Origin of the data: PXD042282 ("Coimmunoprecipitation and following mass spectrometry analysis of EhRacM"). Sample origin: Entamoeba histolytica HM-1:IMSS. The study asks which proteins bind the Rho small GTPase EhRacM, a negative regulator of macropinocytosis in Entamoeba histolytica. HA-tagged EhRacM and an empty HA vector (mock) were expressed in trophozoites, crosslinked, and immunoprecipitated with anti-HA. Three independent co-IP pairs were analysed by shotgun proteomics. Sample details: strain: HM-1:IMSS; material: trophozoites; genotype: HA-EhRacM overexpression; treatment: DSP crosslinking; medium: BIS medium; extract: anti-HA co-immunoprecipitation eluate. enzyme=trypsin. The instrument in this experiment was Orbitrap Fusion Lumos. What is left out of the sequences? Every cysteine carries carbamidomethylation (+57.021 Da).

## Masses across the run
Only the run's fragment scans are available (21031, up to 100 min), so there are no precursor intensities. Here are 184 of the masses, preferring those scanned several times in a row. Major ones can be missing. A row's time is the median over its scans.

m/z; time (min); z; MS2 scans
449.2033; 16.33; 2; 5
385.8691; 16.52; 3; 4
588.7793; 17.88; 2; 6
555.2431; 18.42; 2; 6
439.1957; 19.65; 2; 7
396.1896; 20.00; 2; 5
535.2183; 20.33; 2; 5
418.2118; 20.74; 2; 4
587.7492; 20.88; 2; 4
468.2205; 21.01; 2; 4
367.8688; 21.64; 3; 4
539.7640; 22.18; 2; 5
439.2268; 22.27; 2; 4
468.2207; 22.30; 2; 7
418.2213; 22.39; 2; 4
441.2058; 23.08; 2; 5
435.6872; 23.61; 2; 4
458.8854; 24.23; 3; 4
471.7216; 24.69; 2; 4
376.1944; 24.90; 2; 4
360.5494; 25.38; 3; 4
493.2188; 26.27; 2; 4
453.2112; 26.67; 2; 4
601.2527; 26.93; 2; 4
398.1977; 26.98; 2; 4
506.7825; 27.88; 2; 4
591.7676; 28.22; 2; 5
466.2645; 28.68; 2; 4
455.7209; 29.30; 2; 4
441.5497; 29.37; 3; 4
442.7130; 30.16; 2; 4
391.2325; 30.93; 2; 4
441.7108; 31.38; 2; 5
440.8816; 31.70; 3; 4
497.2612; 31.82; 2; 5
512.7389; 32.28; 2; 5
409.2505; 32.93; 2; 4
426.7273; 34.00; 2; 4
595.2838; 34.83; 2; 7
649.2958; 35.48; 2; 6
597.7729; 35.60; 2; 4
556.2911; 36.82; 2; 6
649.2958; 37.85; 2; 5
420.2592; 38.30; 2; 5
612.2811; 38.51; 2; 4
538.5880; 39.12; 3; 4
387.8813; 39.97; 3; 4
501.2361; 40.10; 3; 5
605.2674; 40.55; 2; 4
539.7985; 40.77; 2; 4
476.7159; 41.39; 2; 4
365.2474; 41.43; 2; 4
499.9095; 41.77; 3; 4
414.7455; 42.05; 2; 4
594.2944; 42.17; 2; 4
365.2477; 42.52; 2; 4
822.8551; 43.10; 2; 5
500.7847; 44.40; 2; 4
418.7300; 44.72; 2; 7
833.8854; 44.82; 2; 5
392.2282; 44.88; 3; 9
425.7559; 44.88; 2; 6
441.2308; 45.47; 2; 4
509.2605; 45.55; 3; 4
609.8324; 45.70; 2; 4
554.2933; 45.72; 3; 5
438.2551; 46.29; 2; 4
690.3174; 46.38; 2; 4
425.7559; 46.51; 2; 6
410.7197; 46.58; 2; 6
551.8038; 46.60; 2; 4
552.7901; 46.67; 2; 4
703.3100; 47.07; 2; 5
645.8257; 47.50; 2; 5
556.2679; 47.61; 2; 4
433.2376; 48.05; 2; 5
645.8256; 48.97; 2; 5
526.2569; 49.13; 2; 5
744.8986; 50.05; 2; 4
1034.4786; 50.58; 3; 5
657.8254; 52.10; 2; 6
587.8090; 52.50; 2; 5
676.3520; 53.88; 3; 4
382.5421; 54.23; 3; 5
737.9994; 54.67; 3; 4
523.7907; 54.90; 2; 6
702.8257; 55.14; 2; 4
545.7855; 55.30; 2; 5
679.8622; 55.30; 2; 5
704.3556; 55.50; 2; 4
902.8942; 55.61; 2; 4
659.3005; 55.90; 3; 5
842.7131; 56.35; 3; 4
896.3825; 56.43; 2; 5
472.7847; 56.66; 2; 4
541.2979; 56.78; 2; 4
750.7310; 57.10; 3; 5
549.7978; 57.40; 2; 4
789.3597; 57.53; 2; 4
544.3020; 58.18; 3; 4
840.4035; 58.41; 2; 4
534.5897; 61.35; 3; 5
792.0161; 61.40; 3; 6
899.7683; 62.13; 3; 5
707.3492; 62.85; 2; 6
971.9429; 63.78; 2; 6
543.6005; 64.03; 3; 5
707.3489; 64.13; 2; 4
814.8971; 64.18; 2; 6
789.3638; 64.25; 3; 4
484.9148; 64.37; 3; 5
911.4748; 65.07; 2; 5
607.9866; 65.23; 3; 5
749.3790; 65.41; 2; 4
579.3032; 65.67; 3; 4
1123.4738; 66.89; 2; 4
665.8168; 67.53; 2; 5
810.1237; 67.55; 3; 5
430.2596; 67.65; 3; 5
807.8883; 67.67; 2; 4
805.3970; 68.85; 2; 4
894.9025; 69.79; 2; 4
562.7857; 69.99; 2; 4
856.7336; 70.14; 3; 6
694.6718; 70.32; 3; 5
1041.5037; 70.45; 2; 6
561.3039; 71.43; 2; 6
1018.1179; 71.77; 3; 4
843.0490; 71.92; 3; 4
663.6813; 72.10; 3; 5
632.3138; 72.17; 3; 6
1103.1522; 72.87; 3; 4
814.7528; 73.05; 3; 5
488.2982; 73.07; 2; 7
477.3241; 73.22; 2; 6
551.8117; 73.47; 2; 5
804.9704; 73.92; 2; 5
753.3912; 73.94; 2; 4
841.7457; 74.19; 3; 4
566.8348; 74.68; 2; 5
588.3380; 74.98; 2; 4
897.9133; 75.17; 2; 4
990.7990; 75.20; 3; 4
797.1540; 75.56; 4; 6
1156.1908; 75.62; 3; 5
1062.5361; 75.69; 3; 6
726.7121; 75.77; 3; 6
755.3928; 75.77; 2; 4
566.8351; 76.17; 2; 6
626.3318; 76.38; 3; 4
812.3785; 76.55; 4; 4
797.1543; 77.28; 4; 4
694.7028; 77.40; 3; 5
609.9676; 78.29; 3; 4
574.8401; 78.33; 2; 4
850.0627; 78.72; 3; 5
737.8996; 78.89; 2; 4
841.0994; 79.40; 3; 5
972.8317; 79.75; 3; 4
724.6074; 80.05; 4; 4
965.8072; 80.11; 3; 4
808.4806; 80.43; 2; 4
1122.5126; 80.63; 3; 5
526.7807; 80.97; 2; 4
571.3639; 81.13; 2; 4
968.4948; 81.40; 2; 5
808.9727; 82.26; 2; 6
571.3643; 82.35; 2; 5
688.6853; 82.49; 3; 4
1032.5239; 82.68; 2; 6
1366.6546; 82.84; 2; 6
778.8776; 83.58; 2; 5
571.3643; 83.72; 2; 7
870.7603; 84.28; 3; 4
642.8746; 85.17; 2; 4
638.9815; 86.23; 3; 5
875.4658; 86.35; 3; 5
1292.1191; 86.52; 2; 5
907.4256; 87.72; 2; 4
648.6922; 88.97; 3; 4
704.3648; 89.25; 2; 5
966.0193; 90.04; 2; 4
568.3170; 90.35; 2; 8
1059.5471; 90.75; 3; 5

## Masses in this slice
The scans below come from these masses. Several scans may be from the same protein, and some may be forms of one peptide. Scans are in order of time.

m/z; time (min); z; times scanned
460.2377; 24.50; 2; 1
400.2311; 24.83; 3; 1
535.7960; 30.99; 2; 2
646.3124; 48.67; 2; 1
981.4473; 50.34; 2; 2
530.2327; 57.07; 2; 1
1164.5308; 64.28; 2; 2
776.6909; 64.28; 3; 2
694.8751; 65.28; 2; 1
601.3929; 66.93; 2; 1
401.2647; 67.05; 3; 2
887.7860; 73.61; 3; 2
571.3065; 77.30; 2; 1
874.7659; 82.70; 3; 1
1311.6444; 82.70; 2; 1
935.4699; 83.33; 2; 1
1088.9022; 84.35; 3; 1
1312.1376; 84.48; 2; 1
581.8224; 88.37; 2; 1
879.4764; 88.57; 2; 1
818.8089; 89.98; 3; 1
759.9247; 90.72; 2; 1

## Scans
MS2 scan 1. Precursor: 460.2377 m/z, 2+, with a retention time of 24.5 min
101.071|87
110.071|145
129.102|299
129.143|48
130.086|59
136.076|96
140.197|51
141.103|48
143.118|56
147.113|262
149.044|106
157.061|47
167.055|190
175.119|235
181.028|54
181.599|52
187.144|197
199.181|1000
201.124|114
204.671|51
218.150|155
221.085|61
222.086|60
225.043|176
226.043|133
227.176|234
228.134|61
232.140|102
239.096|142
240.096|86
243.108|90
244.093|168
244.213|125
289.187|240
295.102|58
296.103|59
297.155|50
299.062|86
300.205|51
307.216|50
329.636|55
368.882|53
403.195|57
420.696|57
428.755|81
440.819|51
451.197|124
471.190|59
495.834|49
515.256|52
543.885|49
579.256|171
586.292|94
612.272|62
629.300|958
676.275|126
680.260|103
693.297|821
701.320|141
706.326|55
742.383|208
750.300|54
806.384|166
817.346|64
Matches:
  LLNQM(+15.99)ER, confident
Interpreted peaks: 101.071 immonium Q; 175.119 y1; 199.181 a2; 227.176 b2; 451.197 y3; 515.256 y4-CH4SO; 579.256 y4; 629.300 y5-CH4SO; 676.275 y5-NH3; 693.297 y5; 742.383 y6-CH4SO; 806.384 y6

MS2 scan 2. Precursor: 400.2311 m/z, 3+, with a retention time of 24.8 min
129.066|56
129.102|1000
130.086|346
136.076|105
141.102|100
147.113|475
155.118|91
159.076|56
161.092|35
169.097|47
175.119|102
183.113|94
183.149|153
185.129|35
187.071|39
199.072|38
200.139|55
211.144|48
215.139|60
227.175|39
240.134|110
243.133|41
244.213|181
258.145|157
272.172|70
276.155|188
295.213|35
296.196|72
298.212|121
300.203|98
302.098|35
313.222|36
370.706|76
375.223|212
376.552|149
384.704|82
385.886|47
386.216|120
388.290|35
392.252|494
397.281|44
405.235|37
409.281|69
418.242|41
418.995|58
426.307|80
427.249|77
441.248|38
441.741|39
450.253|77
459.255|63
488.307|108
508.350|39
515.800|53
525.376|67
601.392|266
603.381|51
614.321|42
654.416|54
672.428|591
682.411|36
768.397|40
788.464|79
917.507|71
Matches:
  APIEGQSQLKK, confident
Interpreted peaks: 129.102 y1-H2O; 130.086 y1-NH3; 141.102 a2; 147.113 y1; 169.097 b2; 376.552 y10+++; 386.216 y7-NH3++; 388.290 y3; 450.253 y8-H2O++; 459.255 y8++; 515.800 y9++; 603.381 y5; 788.464 y7; 917.507 y8
Apparently also in the isolation window: KALIVEK, 2+, precursor 400.77. Ions: 200.139 b2; 276.155 y2; 313.222 b3; 375.223 y3; 426.307 b4; 488.307 y4; 525.376 b5; 601.392 y5; 654.416 b6; 672.428 y6

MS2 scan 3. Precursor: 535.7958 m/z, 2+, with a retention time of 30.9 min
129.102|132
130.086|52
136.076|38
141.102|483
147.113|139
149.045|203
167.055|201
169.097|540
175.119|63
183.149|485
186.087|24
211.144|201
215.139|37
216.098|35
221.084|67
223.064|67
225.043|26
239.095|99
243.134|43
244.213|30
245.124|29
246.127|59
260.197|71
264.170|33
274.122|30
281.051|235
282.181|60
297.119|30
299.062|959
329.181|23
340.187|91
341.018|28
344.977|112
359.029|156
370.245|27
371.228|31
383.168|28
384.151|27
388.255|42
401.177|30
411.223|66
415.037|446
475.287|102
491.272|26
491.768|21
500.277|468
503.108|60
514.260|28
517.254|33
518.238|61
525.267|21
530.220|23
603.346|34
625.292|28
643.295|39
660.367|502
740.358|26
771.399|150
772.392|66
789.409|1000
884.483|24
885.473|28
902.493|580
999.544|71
Relative to scan 2, this peptide measures about 128.09 Da lighter. Recurring here: scan 2's b2 and y1. Moved by the same mass: scan 2's y3 to 260.197 (y2 here), y5 to 475.287 (y4 here), y7 to 660.367 (y6 here), y8 to 789.409 (y7 here).
Matches:
  APIEGQSQLK, confident
Interpreted peaks: 129.102 y1-H2O; 130.086 y1-NH3; 141.102 a2; 147.113 y1; 169.097 b2; 183.149 internal PI-CO; 186.087 internal GQ; 211.144 internal PI; 215.139 internal IE-CO; 216.098 internal QS; 243.134 internal IE; 260.197 y2; 264.170 b3-H2O; 282.181 b3; 329.181 internal SQL; 340.187 internal PIE; 370.245 y3-H2O; 371.228 y3-NH3; 388.255 y3; 401.177 internal GQSQ; 411.223 b4; 475.287 y4; 491.272 y9-H2O++; 491.768 y9-NH3++; 500.277 y9++; 525.267 internal PIEGQ; 603.346 y5; 660.367 y6; 771.399 y7-H2O; 789.409 y7; 884.483 y8-H2O; 885.473 y8-NH3; 902.493 y8; 999.544 y9

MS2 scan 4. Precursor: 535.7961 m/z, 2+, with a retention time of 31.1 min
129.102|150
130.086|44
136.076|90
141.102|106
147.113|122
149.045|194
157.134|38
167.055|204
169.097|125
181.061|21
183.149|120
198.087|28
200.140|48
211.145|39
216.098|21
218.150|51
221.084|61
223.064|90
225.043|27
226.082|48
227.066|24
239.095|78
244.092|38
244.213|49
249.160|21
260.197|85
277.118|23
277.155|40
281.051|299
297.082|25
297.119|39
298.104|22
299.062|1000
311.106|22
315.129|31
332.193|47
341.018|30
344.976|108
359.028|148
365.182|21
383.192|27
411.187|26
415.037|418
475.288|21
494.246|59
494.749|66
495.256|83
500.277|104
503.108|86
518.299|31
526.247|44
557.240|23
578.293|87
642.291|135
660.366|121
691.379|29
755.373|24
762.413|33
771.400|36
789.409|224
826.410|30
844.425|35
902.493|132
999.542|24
The same precursor as scan 3 and at about the same time. The peaks in common include that scan's y1, y2, y4, y6, y7, y8, y9 and y9++.
Matches:
  APIEGQSQLK, confident
Interpreted peaks: 129.102 y1-H2O; 130.086 y1-NH3; 141.102 a2; 147.113 y1; 169.097 b2; 260.197 y2; 475.288 y4; 500.277 y9++; 578.293 b6-H2O; 660.366 y6; 771.400 y7-H2O; 789.409 y7; 902.493 y8; 999.542 y9
Apparently also in the isolation window: QDAIM(+15.99)YNAK, 2+, precursor 535.25. Ions: 218.150 y2; 244.092 b2; 315.129 b3; 332.193 y3; 495.256 y4; 642.291 y5; 755.373 y6; 826.410 y7

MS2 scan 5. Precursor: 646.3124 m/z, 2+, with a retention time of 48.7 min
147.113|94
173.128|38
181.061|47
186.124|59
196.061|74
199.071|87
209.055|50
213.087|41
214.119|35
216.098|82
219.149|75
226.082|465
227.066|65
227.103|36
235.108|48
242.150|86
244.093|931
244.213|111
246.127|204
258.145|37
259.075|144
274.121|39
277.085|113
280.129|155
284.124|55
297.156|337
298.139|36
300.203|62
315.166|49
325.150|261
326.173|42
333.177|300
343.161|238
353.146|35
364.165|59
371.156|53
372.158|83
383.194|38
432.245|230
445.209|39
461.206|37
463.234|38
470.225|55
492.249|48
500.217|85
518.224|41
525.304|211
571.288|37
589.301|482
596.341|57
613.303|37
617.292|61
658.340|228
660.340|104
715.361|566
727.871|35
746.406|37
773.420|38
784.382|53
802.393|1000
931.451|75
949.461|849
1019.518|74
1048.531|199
Matches:
  ENVFSGPEVGEK, confident
Interpreted peaks: 147.113 y1; 186.124 internal NV-CO; 214.119 internal NV; 216.098 a2; 226.082 b2-H2O; 227.066 b2-NH3; 227.103 internal PE; 235.108 internal FS; 244.093 b2; 258.145 y2-H2O; 284.124 internal GPE; 315.166 a3; 325.150 b3-H2O; 326.173 internal PEV; 333.177 y3; 343.161 b3; 371.156 internal SGPE; 383.194 internal GPEV; 432.245 y4; 658.340 y6; 715.361 y7; 784.382 y8-H2O; 802.393 y8; 931.451 y9-H2O; 949.461 y9; 1048.531 y10
Apparently also in the isolation window: EM(+15.99)IQLAPPTM(+15.99)K, 2+, precursor 645.83. Ions: 277.085 b2; 492.249 y4; 589.301 y5; 660.340 y6; 773.420 y7

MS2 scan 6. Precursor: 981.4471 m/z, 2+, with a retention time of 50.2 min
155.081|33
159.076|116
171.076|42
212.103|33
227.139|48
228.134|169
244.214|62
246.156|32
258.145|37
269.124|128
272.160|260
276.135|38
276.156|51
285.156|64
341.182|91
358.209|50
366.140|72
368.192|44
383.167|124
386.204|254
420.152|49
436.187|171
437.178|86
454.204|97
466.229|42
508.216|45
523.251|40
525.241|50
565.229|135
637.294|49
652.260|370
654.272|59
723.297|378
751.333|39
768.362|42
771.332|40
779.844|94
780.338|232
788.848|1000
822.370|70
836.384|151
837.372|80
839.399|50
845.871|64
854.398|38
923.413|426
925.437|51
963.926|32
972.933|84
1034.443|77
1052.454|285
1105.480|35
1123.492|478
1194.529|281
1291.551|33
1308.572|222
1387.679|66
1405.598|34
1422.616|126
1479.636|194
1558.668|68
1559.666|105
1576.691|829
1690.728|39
Matches:
  TGLNPGNNAAESLASECEK, confident
Interpreted peaks: 155.081 internal PG; 159.076 b2; 212.103 internal NP; 228.134 internal LN; 258.145 y2-H2O; 269.124 internal NPG; 272.160 b3; 276.156 y2; 285.156 internal GLN; 358.209 a4; 368.192 b4-H2O; 383.167 internal NPGN; 386.204 b4; 436.187 y3; 454.204 internal PGNNA; 466.229 b5-NH3; 523.251 b6-NH3; 525.241 internal PGNNAA; 565.229 y4; 637.294 b7-NH3; 652.260 y5; 723.297 y6; 751.333 b8-NH3; 768.362 b8; 779.844 y15-H2O++; 780.338 y15-NH3++; 788.848 y15++; 822.370 b9-NH3; 836.384 y7; 839.399 b9; 845.871 y16++; 923.413 y8; 972.933 precursor-NH3++; 1034.443 y9-H2O; 1052.454 y9; 1105.480 y10-H2O; 1123.492 y10; 1194.529 y11; 1291.551 y12-NH3; 1308.572 y12; 1405.598 y13-NH3; 1422.616 y13; 1479.636 y14; 1558.668 y15-H2O; 1559.666 y15-NH3; 1576.691 y15; 1690.728 y16

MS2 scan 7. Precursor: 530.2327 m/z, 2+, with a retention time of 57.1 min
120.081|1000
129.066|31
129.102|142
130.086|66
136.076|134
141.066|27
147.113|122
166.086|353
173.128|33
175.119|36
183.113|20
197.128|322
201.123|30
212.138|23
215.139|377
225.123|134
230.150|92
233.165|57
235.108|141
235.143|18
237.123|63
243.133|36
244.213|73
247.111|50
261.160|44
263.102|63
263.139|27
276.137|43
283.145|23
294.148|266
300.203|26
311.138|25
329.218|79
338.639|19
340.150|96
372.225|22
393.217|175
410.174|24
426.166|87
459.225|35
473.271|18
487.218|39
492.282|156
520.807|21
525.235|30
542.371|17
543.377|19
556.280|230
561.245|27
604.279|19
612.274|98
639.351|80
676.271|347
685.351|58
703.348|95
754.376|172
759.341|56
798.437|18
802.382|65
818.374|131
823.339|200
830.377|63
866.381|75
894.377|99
Matches:
  REM(+15.99)GADFAF, confident
Interpreted peaks: 120.081 immonium F; 166.086 y1; 237.123 y2; 338.639 b6++; 561.245 b5; 612.274 b6-CH4SO; 676.271 b6; 759.341 b7-CH4SO; 823.339 b7; 830.377 b8-CH4SO; 866.381 a8; 894.377 b8
Apparently also in the isolation window: ELDFYVM(+15.99)K, 2+, precursor 530.76. Ions: 147.113 y1; 243.133 b2; 294.148 y2; 393.217 y3; 556.280 y4; 703.348 y5; 818.374 y6

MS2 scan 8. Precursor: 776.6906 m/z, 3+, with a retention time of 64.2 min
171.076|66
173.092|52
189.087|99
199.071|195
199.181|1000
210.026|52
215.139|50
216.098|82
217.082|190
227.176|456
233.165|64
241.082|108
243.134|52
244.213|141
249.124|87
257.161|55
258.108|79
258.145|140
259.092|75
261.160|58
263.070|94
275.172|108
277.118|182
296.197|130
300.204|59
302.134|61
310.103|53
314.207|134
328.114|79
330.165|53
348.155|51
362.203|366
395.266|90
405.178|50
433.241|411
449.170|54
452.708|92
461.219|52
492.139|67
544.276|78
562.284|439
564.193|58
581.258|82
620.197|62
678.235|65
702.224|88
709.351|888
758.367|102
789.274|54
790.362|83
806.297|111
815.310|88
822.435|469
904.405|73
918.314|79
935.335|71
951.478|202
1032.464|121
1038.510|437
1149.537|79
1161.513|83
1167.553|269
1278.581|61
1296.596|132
Matches:
  IISVDM(+15.99)DNQEESELFEASQK, confident
Interpreted peaks: 173.092 y3-NH3++; 189.087 internal ES-CO; 199.071 internal ES-H2O; 199.181 a2; 215.139 internal EL-CO; 216.098 internal SQ; 217.082 internal ES; 227.176 b2; 233.165 internal LF-CO; 241.082 internal EE-H2O; 243.134 internal EL; 249.124 internal FE-CO; 257.161 y2-H2O; 258.108 internal QE; 258.145 y2-NH3; 259.092 internal EE; 261.160 internal LF; 263.070 internal DM(+15.99); 275.172 y2; 277.118 internal FE; 296.197 b3-H2O; 302.134 internal SVD; 314.207 b3; 330.165 internal SEL; 348.155 internal FEA; 362.203 y3; 395.266 b4-H2O; 433.241 y4; 449.170 internal SVDM(+15.99); 492.139 internal DM(+15.99)DN; 544.276 y5-H2O; 562.284 y5; 709.351 y6; 790.362 b7; 822.435 y7; 904.405 b8; 951.478 y8; 1032.464 b9; 1038.510 y9; 1149.537 y10-H2O; 1161.513 b10; 1167.553 y10; 1278.581 y11-H2O; 1296.596 y11

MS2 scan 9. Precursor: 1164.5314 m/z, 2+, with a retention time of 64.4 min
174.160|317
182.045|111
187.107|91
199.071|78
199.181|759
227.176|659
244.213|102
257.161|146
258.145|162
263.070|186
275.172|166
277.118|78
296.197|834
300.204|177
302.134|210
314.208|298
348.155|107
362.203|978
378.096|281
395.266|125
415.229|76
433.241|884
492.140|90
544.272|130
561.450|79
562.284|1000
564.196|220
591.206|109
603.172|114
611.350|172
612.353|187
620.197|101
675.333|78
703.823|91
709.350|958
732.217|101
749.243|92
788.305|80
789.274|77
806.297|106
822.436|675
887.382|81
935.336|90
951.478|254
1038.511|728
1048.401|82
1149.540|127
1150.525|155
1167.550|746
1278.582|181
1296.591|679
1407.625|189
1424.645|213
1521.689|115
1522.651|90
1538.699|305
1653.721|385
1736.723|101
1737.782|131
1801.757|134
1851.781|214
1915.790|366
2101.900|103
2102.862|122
Same neutral mass as scan 8, in a different charge state and at about the same time. The peaks in common include scan 8's y4, y5, y6, y7, y8, y9, y10 and y11.
Matches:
  IISVDM(+15.99)DNQEESELFEASQK, confident
Interpreted peaks: 187.107 internal SV; 199.181 a2; 227.176 b2; 257.161 y2-H2O; 258.145 y2-NH3; 263.070 internal DM(+15.99); 275.172 y2; 277.118 internal FE; 296.197 b3-H2O; 302.134 internal SVD; 314.208 b3; 348.155 internal FEA; 362.203 y3; 378.096 internal DM(+15.99)D; 395.266 b4-H2O; 415.229 y4-H2O; 433.241 y4; 492.140 internal DM(+15.99)DN; 544.272 y5-H2O; 562.284 y5; 675.333 b6; 703.823 y12-H2O++; 709.350 y6; 822.436 y7; 887.382 b8-NH3; 951.478 y8; 1038.511 y9; 1149.540 y10-H2O; 1150.525 y10-NH3; 1167.550 y10; 1278.582 y11-H2O; 1296.591 y11; 1407.625 y12-NH3; 1424.645 y12; 1538.699 y13; 1653.721 y14; 1851.781 y16-CH4SO; 1915.790 y16; 2101.900 y18

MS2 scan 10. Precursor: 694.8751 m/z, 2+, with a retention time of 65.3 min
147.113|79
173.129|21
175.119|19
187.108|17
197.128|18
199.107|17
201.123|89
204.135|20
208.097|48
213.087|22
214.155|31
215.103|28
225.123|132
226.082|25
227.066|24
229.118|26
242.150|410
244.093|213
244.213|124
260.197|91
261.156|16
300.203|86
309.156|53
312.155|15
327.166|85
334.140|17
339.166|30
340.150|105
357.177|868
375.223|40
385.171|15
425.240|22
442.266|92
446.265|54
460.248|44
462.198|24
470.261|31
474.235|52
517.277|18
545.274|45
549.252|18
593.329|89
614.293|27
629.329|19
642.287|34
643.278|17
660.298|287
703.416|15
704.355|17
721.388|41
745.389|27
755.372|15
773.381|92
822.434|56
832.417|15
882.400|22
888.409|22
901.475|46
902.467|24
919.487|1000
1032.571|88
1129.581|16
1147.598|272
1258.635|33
Matches:
  LQDIPTQFADIK, confident
Interpreted peaks: 147.113 y1; 199.107 internal PT; 201.123 internal DI-CO; 214.155 a2; 225.123 b2-NH3; 229.118 internal DI; 242.150 b2; 244.093 internal QD; 260.197 y2; 309.156 internal PTQ-H2O; 327.166 internal PTQ; 334.140 internal FAD; 339.166 b3-H2O; 340.150 b3-NH3; 357.177 b3; 375.223 y3; 442.266 a4; 446.265 y4; 460.248 y8++; 462.198 internal QFAD; 470.261 b4; 474.235 internal PTQF; 545.274 internal PTQFA; 593.329 y5; 629.329 y11-H2O++; 660.298 internal PTQFAD; 704.355 y6-NH3; 721.388 y6; 822.434 y7; 901.475 y8-H2O; 902.467 y8-NH3; 919.487 y8; 1032.571 y9; 1129.581 y10-H2O; 1147.598 y10; 1258.635 y11-NH3

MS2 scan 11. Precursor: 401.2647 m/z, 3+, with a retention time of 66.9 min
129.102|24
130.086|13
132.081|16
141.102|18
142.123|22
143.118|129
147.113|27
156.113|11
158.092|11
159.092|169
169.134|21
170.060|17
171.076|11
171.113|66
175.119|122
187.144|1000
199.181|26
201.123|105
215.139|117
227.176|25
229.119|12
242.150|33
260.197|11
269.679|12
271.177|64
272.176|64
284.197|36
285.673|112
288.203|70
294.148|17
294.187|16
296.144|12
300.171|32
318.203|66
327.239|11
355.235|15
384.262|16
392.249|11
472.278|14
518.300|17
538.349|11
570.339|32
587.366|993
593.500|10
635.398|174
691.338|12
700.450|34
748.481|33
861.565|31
Matches:
  VAGILLPHIIR, confident
Interpreted peaks: 143.118 a2; 158.092 y1-NH3; 171.113 b2; 175.119 y1; 242.150 internal AGI; 269.679 y4++; 271.177 y2-NH3; 284.197 internal GIL; 288.203 y2; 318.203 y5++; 355.235 internal AGIL; 384.262 y3-NH3; 392.249 b8-H2O++; 538.349 y4; 635.398 y5; 748.481 y6; 861.565 y7

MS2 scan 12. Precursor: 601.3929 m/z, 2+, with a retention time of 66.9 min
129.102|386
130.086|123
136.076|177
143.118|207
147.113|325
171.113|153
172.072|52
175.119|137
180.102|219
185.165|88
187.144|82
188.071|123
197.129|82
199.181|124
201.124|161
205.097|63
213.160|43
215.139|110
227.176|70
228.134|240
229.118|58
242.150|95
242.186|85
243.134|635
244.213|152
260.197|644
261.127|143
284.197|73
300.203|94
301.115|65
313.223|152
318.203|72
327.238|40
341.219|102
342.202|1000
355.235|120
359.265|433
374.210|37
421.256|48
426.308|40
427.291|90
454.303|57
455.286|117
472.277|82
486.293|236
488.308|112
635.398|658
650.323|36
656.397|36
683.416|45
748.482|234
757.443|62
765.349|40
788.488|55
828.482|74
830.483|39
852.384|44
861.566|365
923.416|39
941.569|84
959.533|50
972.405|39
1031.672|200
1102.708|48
The same neutral mass as scan 11, in a different charge state and at about the same time. Shared peaks include scan 11's b2, y1, y5, y5++, y6 and y7.
Matches:
  VAGILLPHIIR, confident
Interpreted peaks: 143.118 a2; 171.113 b2; 175.119 y1; 228.134 b3; 242.150 internal AGI; 284.197 internal GIL; 313.223 a4; 318.203 y5++; 341.219 b4; 355.235 internal AGIL; 426.308 a5; 454.303 b5; 635.398 y5; 748.482 y6; 861.566 y7; 1031.672 y9; 1102.708 y10
Apparently also in the isolation window: LM(+15.99)LATGIPELK, 2+, precursor 601.35. Ions: 147.113 y1; 260.197 y2; 261.127 b2; 374.210 b3; 486.293 y4; 656.397 y6; 757.443 y7; 828.482 y8; 941.569 y9

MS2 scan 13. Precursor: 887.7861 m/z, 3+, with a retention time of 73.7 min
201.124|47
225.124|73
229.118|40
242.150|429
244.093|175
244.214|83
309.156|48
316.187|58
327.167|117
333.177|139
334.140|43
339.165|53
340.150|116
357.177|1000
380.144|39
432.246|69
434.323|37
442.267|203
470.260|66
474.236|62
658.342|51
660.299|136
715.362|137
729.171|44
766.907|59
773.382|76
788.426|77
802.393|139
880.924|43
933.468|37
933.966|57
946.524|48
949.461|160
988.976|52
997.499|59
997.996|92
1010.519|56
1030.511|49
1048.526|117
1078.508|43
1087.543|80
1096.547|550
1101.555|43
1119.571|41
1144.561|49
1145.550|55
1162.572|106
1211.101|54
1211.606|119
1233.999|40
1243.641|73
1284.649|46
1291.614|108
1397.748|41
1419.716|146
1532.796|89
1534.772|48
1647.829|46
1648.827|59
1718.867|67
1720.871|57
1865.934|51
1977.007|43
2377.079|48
Relative to scan 10, the neutral mass is about 1272.60 Da heavier. Shared peaks include that scan's b2, b3 and b4. Shifted by that mass: scan 10's y1 to 1419.716 (y13 here), y2 to 1532.796 (y14 here), y3 to 1647.829 (y15 here), y4 to 1718.867 (y16 here), y5 to 1865.934 (y17 here).
Matches:
  LQDIPTQFADIKENVFSGPEVGEK, confident
Interpreted peaks: 201.124 internal DI-CO; 225.124 b2-NH3; 229.118 internal DI; 242.150 b2; 244.093 internal QD; 309.156 internal PTQ-H2O; 327.167 internal PTQ; 333.177 y3; 334.140 internal FAD; 339.165 b3-H2O; 340.150 b3-NH3; 357.177 b3; 432.246 y4; 442.267 a4; 470.260 b4; 474.236 internal PTQF; 658.342 y6; 660.299 internal PTQFAD; 715.362 y7; 766.907 y14++; 802.393 y8; 933.468 y17++; 933.966 y17++ isotope; 949.461 y9; 988.976 y18-NH3++; 997.499 y18++; 997.996 y18++ isotope; 1030.511 y10-H2O; 1048.526 y10; 1087.543 y20-H2O++; 1096.547 y20++; 1144.561 y11-H2O; 1145.550 y11-NH3; 1162.572 y11; 1291.614 y12; 1419.716 y13; 1532.796 y14; 1647.829 y15; 1648.827 y15 isotope; 1718.867 y16; 1865.934 y17

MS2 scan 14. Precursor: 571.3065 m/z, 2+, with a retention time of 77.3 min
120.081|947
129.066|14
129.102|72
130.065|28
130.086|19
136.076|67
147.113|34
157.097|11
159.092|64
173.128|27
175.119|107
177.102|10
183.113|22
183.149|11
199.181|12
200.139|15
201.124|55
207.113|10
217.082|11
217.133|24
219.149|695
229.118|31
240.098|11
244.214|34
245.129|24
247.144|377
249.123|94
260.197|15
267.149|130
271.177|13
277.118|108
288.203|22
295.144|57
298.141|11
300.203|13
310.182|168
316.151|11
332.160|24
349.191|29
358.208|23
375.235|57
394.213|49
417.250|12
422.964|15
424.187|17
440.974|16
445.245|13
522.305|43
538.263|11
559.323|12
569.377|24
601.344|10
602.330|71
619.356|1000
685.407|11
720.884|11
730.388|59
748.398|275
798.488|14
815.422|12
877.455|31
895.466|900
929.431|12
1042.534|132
Matches:
  VFFEPFSIR, confident
Interpreted peaks: 120.081 immonium F; 173.128 internal SI-CO; 175.119 y1; 183.113 internal SI-H2O; 201.124 internal SI; 217.133 internal PF-CO; 219.149 a2; 245.129 internal PF; 247.144 b2; 249.123 internal FE-CO; 267.149 internal FF-CO; 271.177 y2-NH3; 277.118 internal FE; 288.203 y2; 295.144 internal FF; 310.182 y5++; 332.160 internal PFS; 358.208 y3-NH3; 375.235 y3; 394.213 b3; 424.187 internal FFE; 445.245 internal PFSI; 522.305 y4; 601.344 y5-H2O; 602.330 y5-NH3; 619.356 y5; 730.388 y6-H2O; 748.398 y6; 877.455 y7-H2O; 895.466 y7; 1042.534 y8

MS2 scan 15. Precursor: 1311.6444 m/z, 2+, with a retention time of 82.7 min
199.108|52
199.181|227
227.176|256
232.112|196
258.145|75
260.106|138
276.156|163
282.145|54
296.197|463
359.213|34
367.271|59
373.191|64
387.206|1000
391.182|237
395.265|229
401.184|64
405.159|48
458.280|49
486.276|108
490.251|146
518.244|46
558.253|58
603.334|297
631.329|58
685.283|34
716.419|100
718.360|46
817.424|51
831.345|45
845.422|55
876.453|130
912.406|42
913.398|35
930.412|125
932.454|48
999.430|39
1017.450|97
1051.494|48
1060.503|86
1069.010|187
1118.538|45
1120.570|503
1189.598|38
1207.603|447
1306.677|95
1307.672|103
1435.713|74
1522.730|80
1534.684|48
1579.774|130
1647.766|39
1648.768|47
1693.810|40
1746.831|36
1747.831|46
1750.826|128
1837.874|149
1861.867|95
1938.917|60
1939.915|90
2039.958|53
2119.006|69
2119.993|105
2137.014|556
Matches:
  LICVPTTSGNGSEVSPFCILVDEK, confident
Interpreted peaks: 199.108 internal PT; 199.181 a2; 227.176 b2; 232.112 internal CV-CO; 258.145 y2-H2O; 260.106 internal CV; 276.156 y2; 359.213 a3; 373.191 internal ICV; 387.206 b3; 391.182 y3; 405.159 internal PFC; 458.280 a4; 486.276 b4; 490.251 y4; 518.244 internal PFCI; 558.253 internal PTTSGN; 603.334 y5; 631.329 internal PFCIL; 716.419 y6; 718.360 y12++; 876.453 y7; 1060.503 y20-NH3++; 1069.010 y20++; 1118.538 y21++; 1120.570 y9; 1189.598 y10-H2O; 1207.603 y10; 1306.677 y11; 1307.672 y11 isotope; 1435.713 y12; 1579.774 y14; 1693.810 y15; 1746.831 b17; 1747.831 b17 isotope; 1750.826 y16; 1837.874 y17; 1938.917 y18; 1939.915 y18 isotope; 2039.958 y19; 2119.006 y20-H2O; 2119.993 y20-NH3; 2137.014 y20

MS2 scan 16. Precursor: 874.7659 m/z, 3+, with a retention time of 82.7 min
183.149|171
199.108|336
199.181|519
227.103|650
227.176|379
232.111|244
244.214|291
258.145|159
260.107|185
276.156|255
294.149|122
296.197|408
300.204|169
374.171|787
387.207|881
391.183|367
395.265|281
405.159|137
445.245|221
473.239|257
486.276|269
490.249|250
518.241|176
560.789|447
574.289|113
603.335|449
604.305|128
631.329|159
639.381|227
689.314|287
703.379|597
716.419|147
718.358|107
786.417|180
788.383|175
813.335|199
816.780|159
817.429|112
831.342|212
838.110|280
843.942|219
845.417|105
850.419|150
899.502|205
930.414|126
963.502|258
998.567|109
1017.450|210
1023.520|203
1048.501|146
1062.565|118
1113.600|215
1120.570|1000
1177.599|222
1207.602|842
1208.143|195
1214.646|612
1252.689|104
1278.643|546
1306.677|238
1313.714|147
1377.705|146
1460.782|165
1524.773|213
Same neutral mass as scan 15, in a different charge state and at about the same time. Recurring here: scan 15's y3, y4, y5, y6, y9, y10, y11 and y12++.
Matches:
  LICVPTTSGNGSEVSPFCILVDEK, confident
Interpreted peaks: 199.181 a2; 227.176 b2; 258.145 y2-H2O; 276.156 y2; 387.207 b3; 391.183 y3; 405.159 internal PFC; 486.276 b4; 490.249 y4; 518.241 internal PFCI; 560.789 y9++; 603.335 y5; 604.305 y10++; 631.329 internal PFCIL; 716.419 y6; 718.358 y12++; 1023.520 y8; 1120.570 y9; 1207.602 y10; 1306.677 y11

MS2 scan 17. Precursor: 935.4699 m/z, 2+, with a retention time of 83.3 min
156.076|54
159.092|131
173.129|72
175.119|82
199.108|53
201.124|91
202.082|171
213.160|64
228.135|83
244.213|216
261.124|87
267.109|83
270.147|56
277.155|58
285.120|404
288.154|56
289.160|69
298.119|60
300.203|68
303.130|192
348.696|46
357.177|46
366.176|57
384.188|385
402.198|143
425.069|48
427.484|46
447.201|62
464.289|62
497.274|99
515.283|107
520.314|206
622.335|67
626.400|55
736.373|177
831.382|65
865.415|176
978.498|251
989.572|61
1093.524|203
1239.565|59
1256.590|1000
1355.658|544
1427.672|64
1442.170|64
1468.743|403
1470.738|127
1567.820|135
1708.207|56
Matches:
  NSTVLVYDIENSVFNR, confident
Interpreted peaks: 173.129 internal TV-CO; 175.119 y1; 201.124 internal TV; 202.082 b2; 213.160 internal VL; 270.147 internal STV-H2O; 285.120 b3-H2O; 288.154 internal STV; 289.160 y2; 303.130 b3; 357.177 internal IEN; 384.188 b4-H2O; 402.198 b4; 497.274 b5-H2O; 515.283 b5; 622.335 y5; 736.373 y6; 865.415 y7; 978.498 y8; 1093.524 y9; 1239.565 y10-NH3; 1256.590 y10; 1355.658 y11; 1468.743 y12; 1567.820 y13

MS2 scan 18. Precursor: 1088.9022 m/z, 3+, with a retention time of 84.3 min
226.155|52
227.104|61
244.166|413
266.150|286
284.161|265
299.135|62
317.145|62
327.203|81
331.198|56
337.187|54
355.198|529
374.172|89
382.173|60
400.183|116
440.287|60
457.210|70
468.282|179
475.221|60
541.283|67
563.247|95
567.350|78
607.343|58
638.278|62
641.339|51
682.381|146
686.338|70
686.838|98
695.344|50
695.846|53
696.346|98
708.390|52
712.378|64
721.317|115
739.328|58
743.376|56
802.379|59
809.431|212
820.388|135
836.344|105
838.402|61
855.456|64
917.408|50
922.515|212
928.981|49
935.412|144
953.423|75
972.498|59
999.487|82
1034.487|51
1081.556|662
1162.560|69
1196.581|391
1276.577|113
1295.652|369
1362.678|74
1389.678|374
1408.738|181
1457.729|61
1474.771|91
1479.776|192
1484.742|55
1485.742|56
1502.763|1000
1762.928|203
Matches:
  TNTTYPIAHYNLIPSVAIVDPEFTYTVPK, confident
Interpreted peaks: 226.155 y2-H2O; 227.104 internal PE; 244.166 y2; 266.150 internal PSV-H2O; 284.161 internal PSV; 299.135 b3-H2O; 317.145 b3; 355.198 internal PSVA; 374.172 internal PEF; 400.183 b4-H2O; 468.282 internal PSVAI; 475.221 internal PEFT; 541.283 y9++; 563.247 b5-H2O; 567.350 internal PSVAIV; 607.343 y5; 638.278 internal PEFTY; 686.338 b12-H2O++; 686.838 b12-NH3++; 695.344 b12++; 695.846 b12++ isotope; 696.346 internal PIAHYN; 708.390 y6; 739.328 internal PEFTYT; 743.376 b13-NH3++; 855.456 y7; 928.981 b17++; 999.487 b9; 1081.556 y9; 1162.560 b10; 1196.581 y10; 1295.652 y11; 1389.678 b12; 1408.738 y12; 1474.771 y26++; 1479.776 y13; 1484.742 b13-H2O; 1485.742 b13-NH3; 1502.763 b13; 1762.928 y16

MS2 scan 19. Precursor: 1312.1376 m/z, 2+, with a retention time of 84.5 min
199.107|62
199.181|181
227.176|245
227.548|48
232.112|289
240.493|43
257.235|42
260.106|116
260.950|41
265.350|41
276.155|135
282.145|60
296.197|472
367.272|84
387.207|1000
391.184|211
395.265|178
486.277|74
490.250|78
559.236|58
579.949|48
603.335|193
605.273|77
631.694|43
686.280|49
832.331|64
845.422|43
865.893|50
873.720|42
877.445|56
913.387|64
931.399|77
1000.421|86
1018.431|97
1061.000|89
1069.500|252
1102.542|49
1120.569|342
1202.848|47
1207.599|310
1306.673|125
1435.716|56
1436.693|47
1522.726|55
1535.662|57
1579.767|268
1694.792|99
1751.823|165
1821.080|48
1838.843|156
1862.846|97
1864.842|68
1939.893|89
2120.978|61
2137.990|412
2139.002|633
Against scan 16, this peptide measures about 0.98 Da heavier. Recurring here: that scan's b4, y2, y3, y4, y5, y9, y10 and y11.
Matches:
  LICVPTTSGN(+0.98)GSEVSPFCILVDEK, confident
Interpreted peaks: 199.107 internal PT; 199.181 a2; 227.176 b2; 232.112 internal CV-CO; 260.106 internal CV; 276.155 y2; 387.207 b3; 391.184 y3; 486.277 b4; 490.250 y4; 559.236 internal PTTSGN(+0.98); 603.335 y5; 1069.500 y20++; 1120.569 y9; 1207.599 y10; 1306.673 y11; 1435.716 y12; 1579.767 y14; 1694.792 y15; 1751.823 y16; 1838.843 y17; 1939.893 y18; 2120.978 y20-NH3; 2137.990 y20; 2139.002 y20 isotope

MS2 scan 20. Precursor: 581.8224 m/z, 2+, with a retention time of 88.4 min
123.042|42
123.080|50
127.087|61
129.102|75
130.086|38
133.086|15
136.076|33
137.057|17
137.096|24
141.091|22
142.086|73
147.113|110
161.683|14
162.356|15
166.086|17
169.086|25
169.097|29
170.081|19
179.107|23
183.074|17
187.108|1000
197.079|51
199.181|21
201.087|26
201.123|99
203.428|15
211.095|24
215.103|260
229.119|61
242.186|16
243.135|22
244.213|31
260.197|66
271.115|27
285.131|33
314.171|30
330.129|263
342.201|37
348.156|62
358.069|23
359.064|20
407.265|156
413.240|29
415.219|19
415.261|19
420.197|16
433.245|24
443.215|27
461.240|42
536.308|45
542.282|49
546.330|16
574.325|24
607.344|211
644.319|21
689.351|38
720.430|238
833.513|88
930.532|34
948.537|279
Matches:
  DVDLLAEFLK, confident
Interpreted peaks: 129.102 y1-H2O; 130.086 y1-NH3; 147.113 y1; 187.108 a2; 201.087 internal AE; 201.123 internal DL-CO; 215.103 b2; 229.119 internal DL; 242.186 y2-H2O; 260.197 y2; 314.171 internal LAE; 330.129 b3; 342.201 internal DLL; 348.156 internal AEF; 407.265 y3; 413.240 internal DLLA; 415.219 a4; 443.215 b4; 461.240 internal LAEF; 536.308 y4; 607.344 y5; 720.430 y6; 833.513 y7; 930.532 y8-H2O; 948.537 y8

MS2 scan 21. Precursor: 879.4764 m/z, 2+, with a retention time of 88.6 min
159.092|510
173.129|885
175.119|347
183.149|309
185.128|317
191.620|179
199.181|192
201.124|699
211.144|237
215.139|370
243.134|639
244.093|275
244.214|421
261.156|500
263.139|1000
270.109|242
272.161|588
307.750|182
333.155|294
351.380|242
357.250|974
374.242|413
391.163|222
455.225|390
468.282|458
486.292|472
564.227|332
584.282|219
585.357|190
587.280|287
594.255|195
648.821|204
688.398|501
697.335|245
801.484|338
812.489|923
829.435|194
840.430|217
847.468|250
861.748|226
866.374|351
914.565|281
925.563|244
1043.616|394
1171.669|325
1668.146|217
Matches:
  LETGWQELITNVLNK, confident
Interpreted peaks: 159.092 immonium W; 215.139 a2; 243.134 b2; 261.156 y2; 374.242 y3; 587.280 b5; 688.398 y6; 697.335 b6-H2O; 801.484 y7; 914.565 y8; 1043.616 y9; 1171.669 y10

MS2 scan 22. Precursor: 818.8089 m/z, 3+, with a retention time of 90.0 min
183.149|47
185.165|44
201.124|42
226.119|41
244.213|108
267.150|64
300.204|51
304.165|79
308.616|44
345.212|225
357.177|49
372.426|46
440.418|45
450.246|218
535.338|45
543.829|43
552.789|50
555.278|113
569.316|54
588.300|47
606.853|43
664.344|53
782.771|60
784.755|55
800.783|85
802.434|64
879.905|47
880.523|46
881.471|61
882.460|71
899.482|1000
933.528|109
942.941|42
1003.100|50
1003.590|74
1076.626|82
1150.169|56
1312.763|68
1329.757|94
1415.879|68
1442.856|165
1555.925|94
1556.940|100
Matches:
  GVFFNVIRPIVSLIPTINEPTK, fairly confident
Interpreted peaks: 201.124 internal SL; 304.165 b3; 345.212 y3; 357.177 internal INE; 450.246 y8++; 555.278 internal PTINE; 588.300 y5; 606.853 y11++; 664.344 b6; 802.434 y7; 881.471 y8-H2O; 882.460 y8-NH3; 899.482 y8; 933.528 b8; 1312.763 b12-NH3; 1329.757 b12; 1442.856 b13; 1555.925 b14; 1556.940 b14 isotope

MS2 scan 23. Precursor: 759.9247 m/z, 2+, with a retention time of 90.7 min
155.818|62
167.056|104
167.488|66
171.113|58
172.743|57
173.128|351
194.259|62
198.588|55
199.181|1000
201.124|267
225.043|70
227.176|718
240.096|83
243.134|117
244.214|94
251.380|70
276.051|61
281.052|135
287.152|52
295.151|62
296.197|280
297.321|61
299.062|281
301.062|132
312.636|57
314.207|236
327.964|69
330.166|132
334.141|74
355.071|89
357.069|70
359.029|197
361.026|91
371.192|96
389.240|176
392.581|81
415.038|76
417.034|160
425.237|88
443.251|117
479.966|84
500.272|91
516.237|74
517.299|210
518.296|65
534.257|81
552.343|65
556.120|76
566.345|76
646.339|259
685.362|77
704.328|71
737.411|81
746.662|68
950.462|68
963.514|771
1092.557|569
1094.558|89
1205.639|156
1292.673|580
Matches:
  ILSLEGFIEQLEK, confident
Interpreted peaks: 173.128 internal LS-CO; 199.181 a2; 201.124 internal LS; 227.176 b2; 243.134 internal LE; 296.197 b3-H2O; 314.207 b3; 330.166 internal SLE; 334.141 internal EGF; 371.192 internal IEQ; 389.240 y3; 443.251 internal LSLE; 500.272 y4-NH3; 517.299 y4; 646.339 y5; 963.514 y8; 1092.557 y9; 1205.639 y10; 1292.673 y11

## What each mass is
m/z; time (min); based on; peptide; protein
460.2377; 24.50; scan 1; LLNQM(+15.99)ER; DOP1 N-terminal domain-containing protein (C4M643)
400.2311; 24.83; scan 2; APIEGQSQLKK; Alcohol dehydrogenase, putative (C4M7F5)
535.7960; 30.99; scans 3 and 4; APIEGQSQLK; Alcohol dehydrogenase, putative (C4M7F5)
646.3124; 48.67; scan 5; ENVFSGPEVGEK; Alcohol dehydrogenase, putative (C4M7F5)
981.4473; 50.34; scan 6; TGLNPGNNAAESLASECEK; Alcohol dehydrogenase, putative (C4M7F5)
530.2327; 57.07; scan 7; REM(+15.99)GADFAF; Sec61 alpha subunit, putative (C4M1T1)
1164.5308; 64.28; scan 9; IISVDM(+15.99)DNQEESELFEASQK; Sec61 alpha subunit, putative (C4M1T1)
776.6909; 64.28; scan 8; IISVDM(+15.99)DNQEESELFEASQK; Sec61 alpha subunit, putative (C4M1T1)
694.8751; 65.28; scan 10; LQDIPTQFADIK; Alcohol dehydrogenase, putative (C4M7F5)
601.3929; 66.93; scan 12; VAGILLPHIIR; Alcohol dehydrogenase, putative (C4M7F5)
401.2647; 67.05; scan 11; VAGILLPHIIR; Alcohol dehydrogenase, putative (C4M7F5)
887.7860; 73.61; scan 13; LQDIPTQFADIKENVFSGPEVGEK; Alcohol dehydrogenase, putative (C4M7F5)
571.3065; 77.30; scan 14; VFFEPFSIR; Alcohol dehydrogenase, putative (C4M7F5)
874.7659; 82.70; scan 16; LICVPTTSGNGSEVSPFCILVDEK; Alcohol dehydrogenase, putative (C4M7F5)
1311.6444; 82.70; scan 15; LICVPTTSGNGSEVSPFCILVDEK; Alcohol dehydrogenase, putative (C4M7F5)
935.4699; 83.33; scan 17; NSTVLVYDIENSVFNR; DOP1 N-terminal domain-containing protein (C4M643)
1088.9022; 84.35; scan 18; TNTTYPIAHYNLIPSVAIVDPEFTYTVPK; Alcohol dehydrogenase, putative (C4M7F5)
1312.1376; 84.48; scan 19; LICVPTTSGN(+0.98)GSEVSPFCILVDEK; Alcohol dehydrogenase, putative (C4M7F5)
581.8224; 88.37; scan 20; DVDLLAEFLK; DOP1 N-terminal domain-containing protein (C4M643)
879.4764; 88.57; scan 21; LETGWQELITNVLNK; DOP1 N-terminal domain-containing protein (C4M643)
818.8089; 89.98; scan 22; GVFFNVIRPIVSLIPTINEPTK; Sec61 alpha subunit, putative (C4M1T1)
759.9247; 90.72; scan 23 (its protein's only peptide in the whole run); ILSLEGFIEQLEK; Histone acetyltransferase type B catalytic subunit (C4LXL7) (rests on one peptide)

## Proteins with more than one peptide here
- Scans 1, 17, 20 and 21: 4 peptides of DOP1 N-terminal domain-containing protein (EHI_179920, C4M643). These scans cover residues 33-39, 382-391, 683-698 and 1218-1232 of its 1656 residues.
- Scans 2, 3, 4, 5, 6, 10, 11, 12, 13, 14, 15, 16, 18 and 19: 10 peptides of Alcohol dehydrogenase, putative (EHI_166490, C4M7F5). These scans cover residues 24-32, 129-152, 155-207, 300-310, 315-325 and 339-357 of its 419 residues.
- Scans 7, 8, 9 and 22: 3 peptides of Sec61 alpha subunit, putative (EHI_164500, C4M1T1). These scans cover residues 2-23, 97-116 and 336-344 of its 344 residues.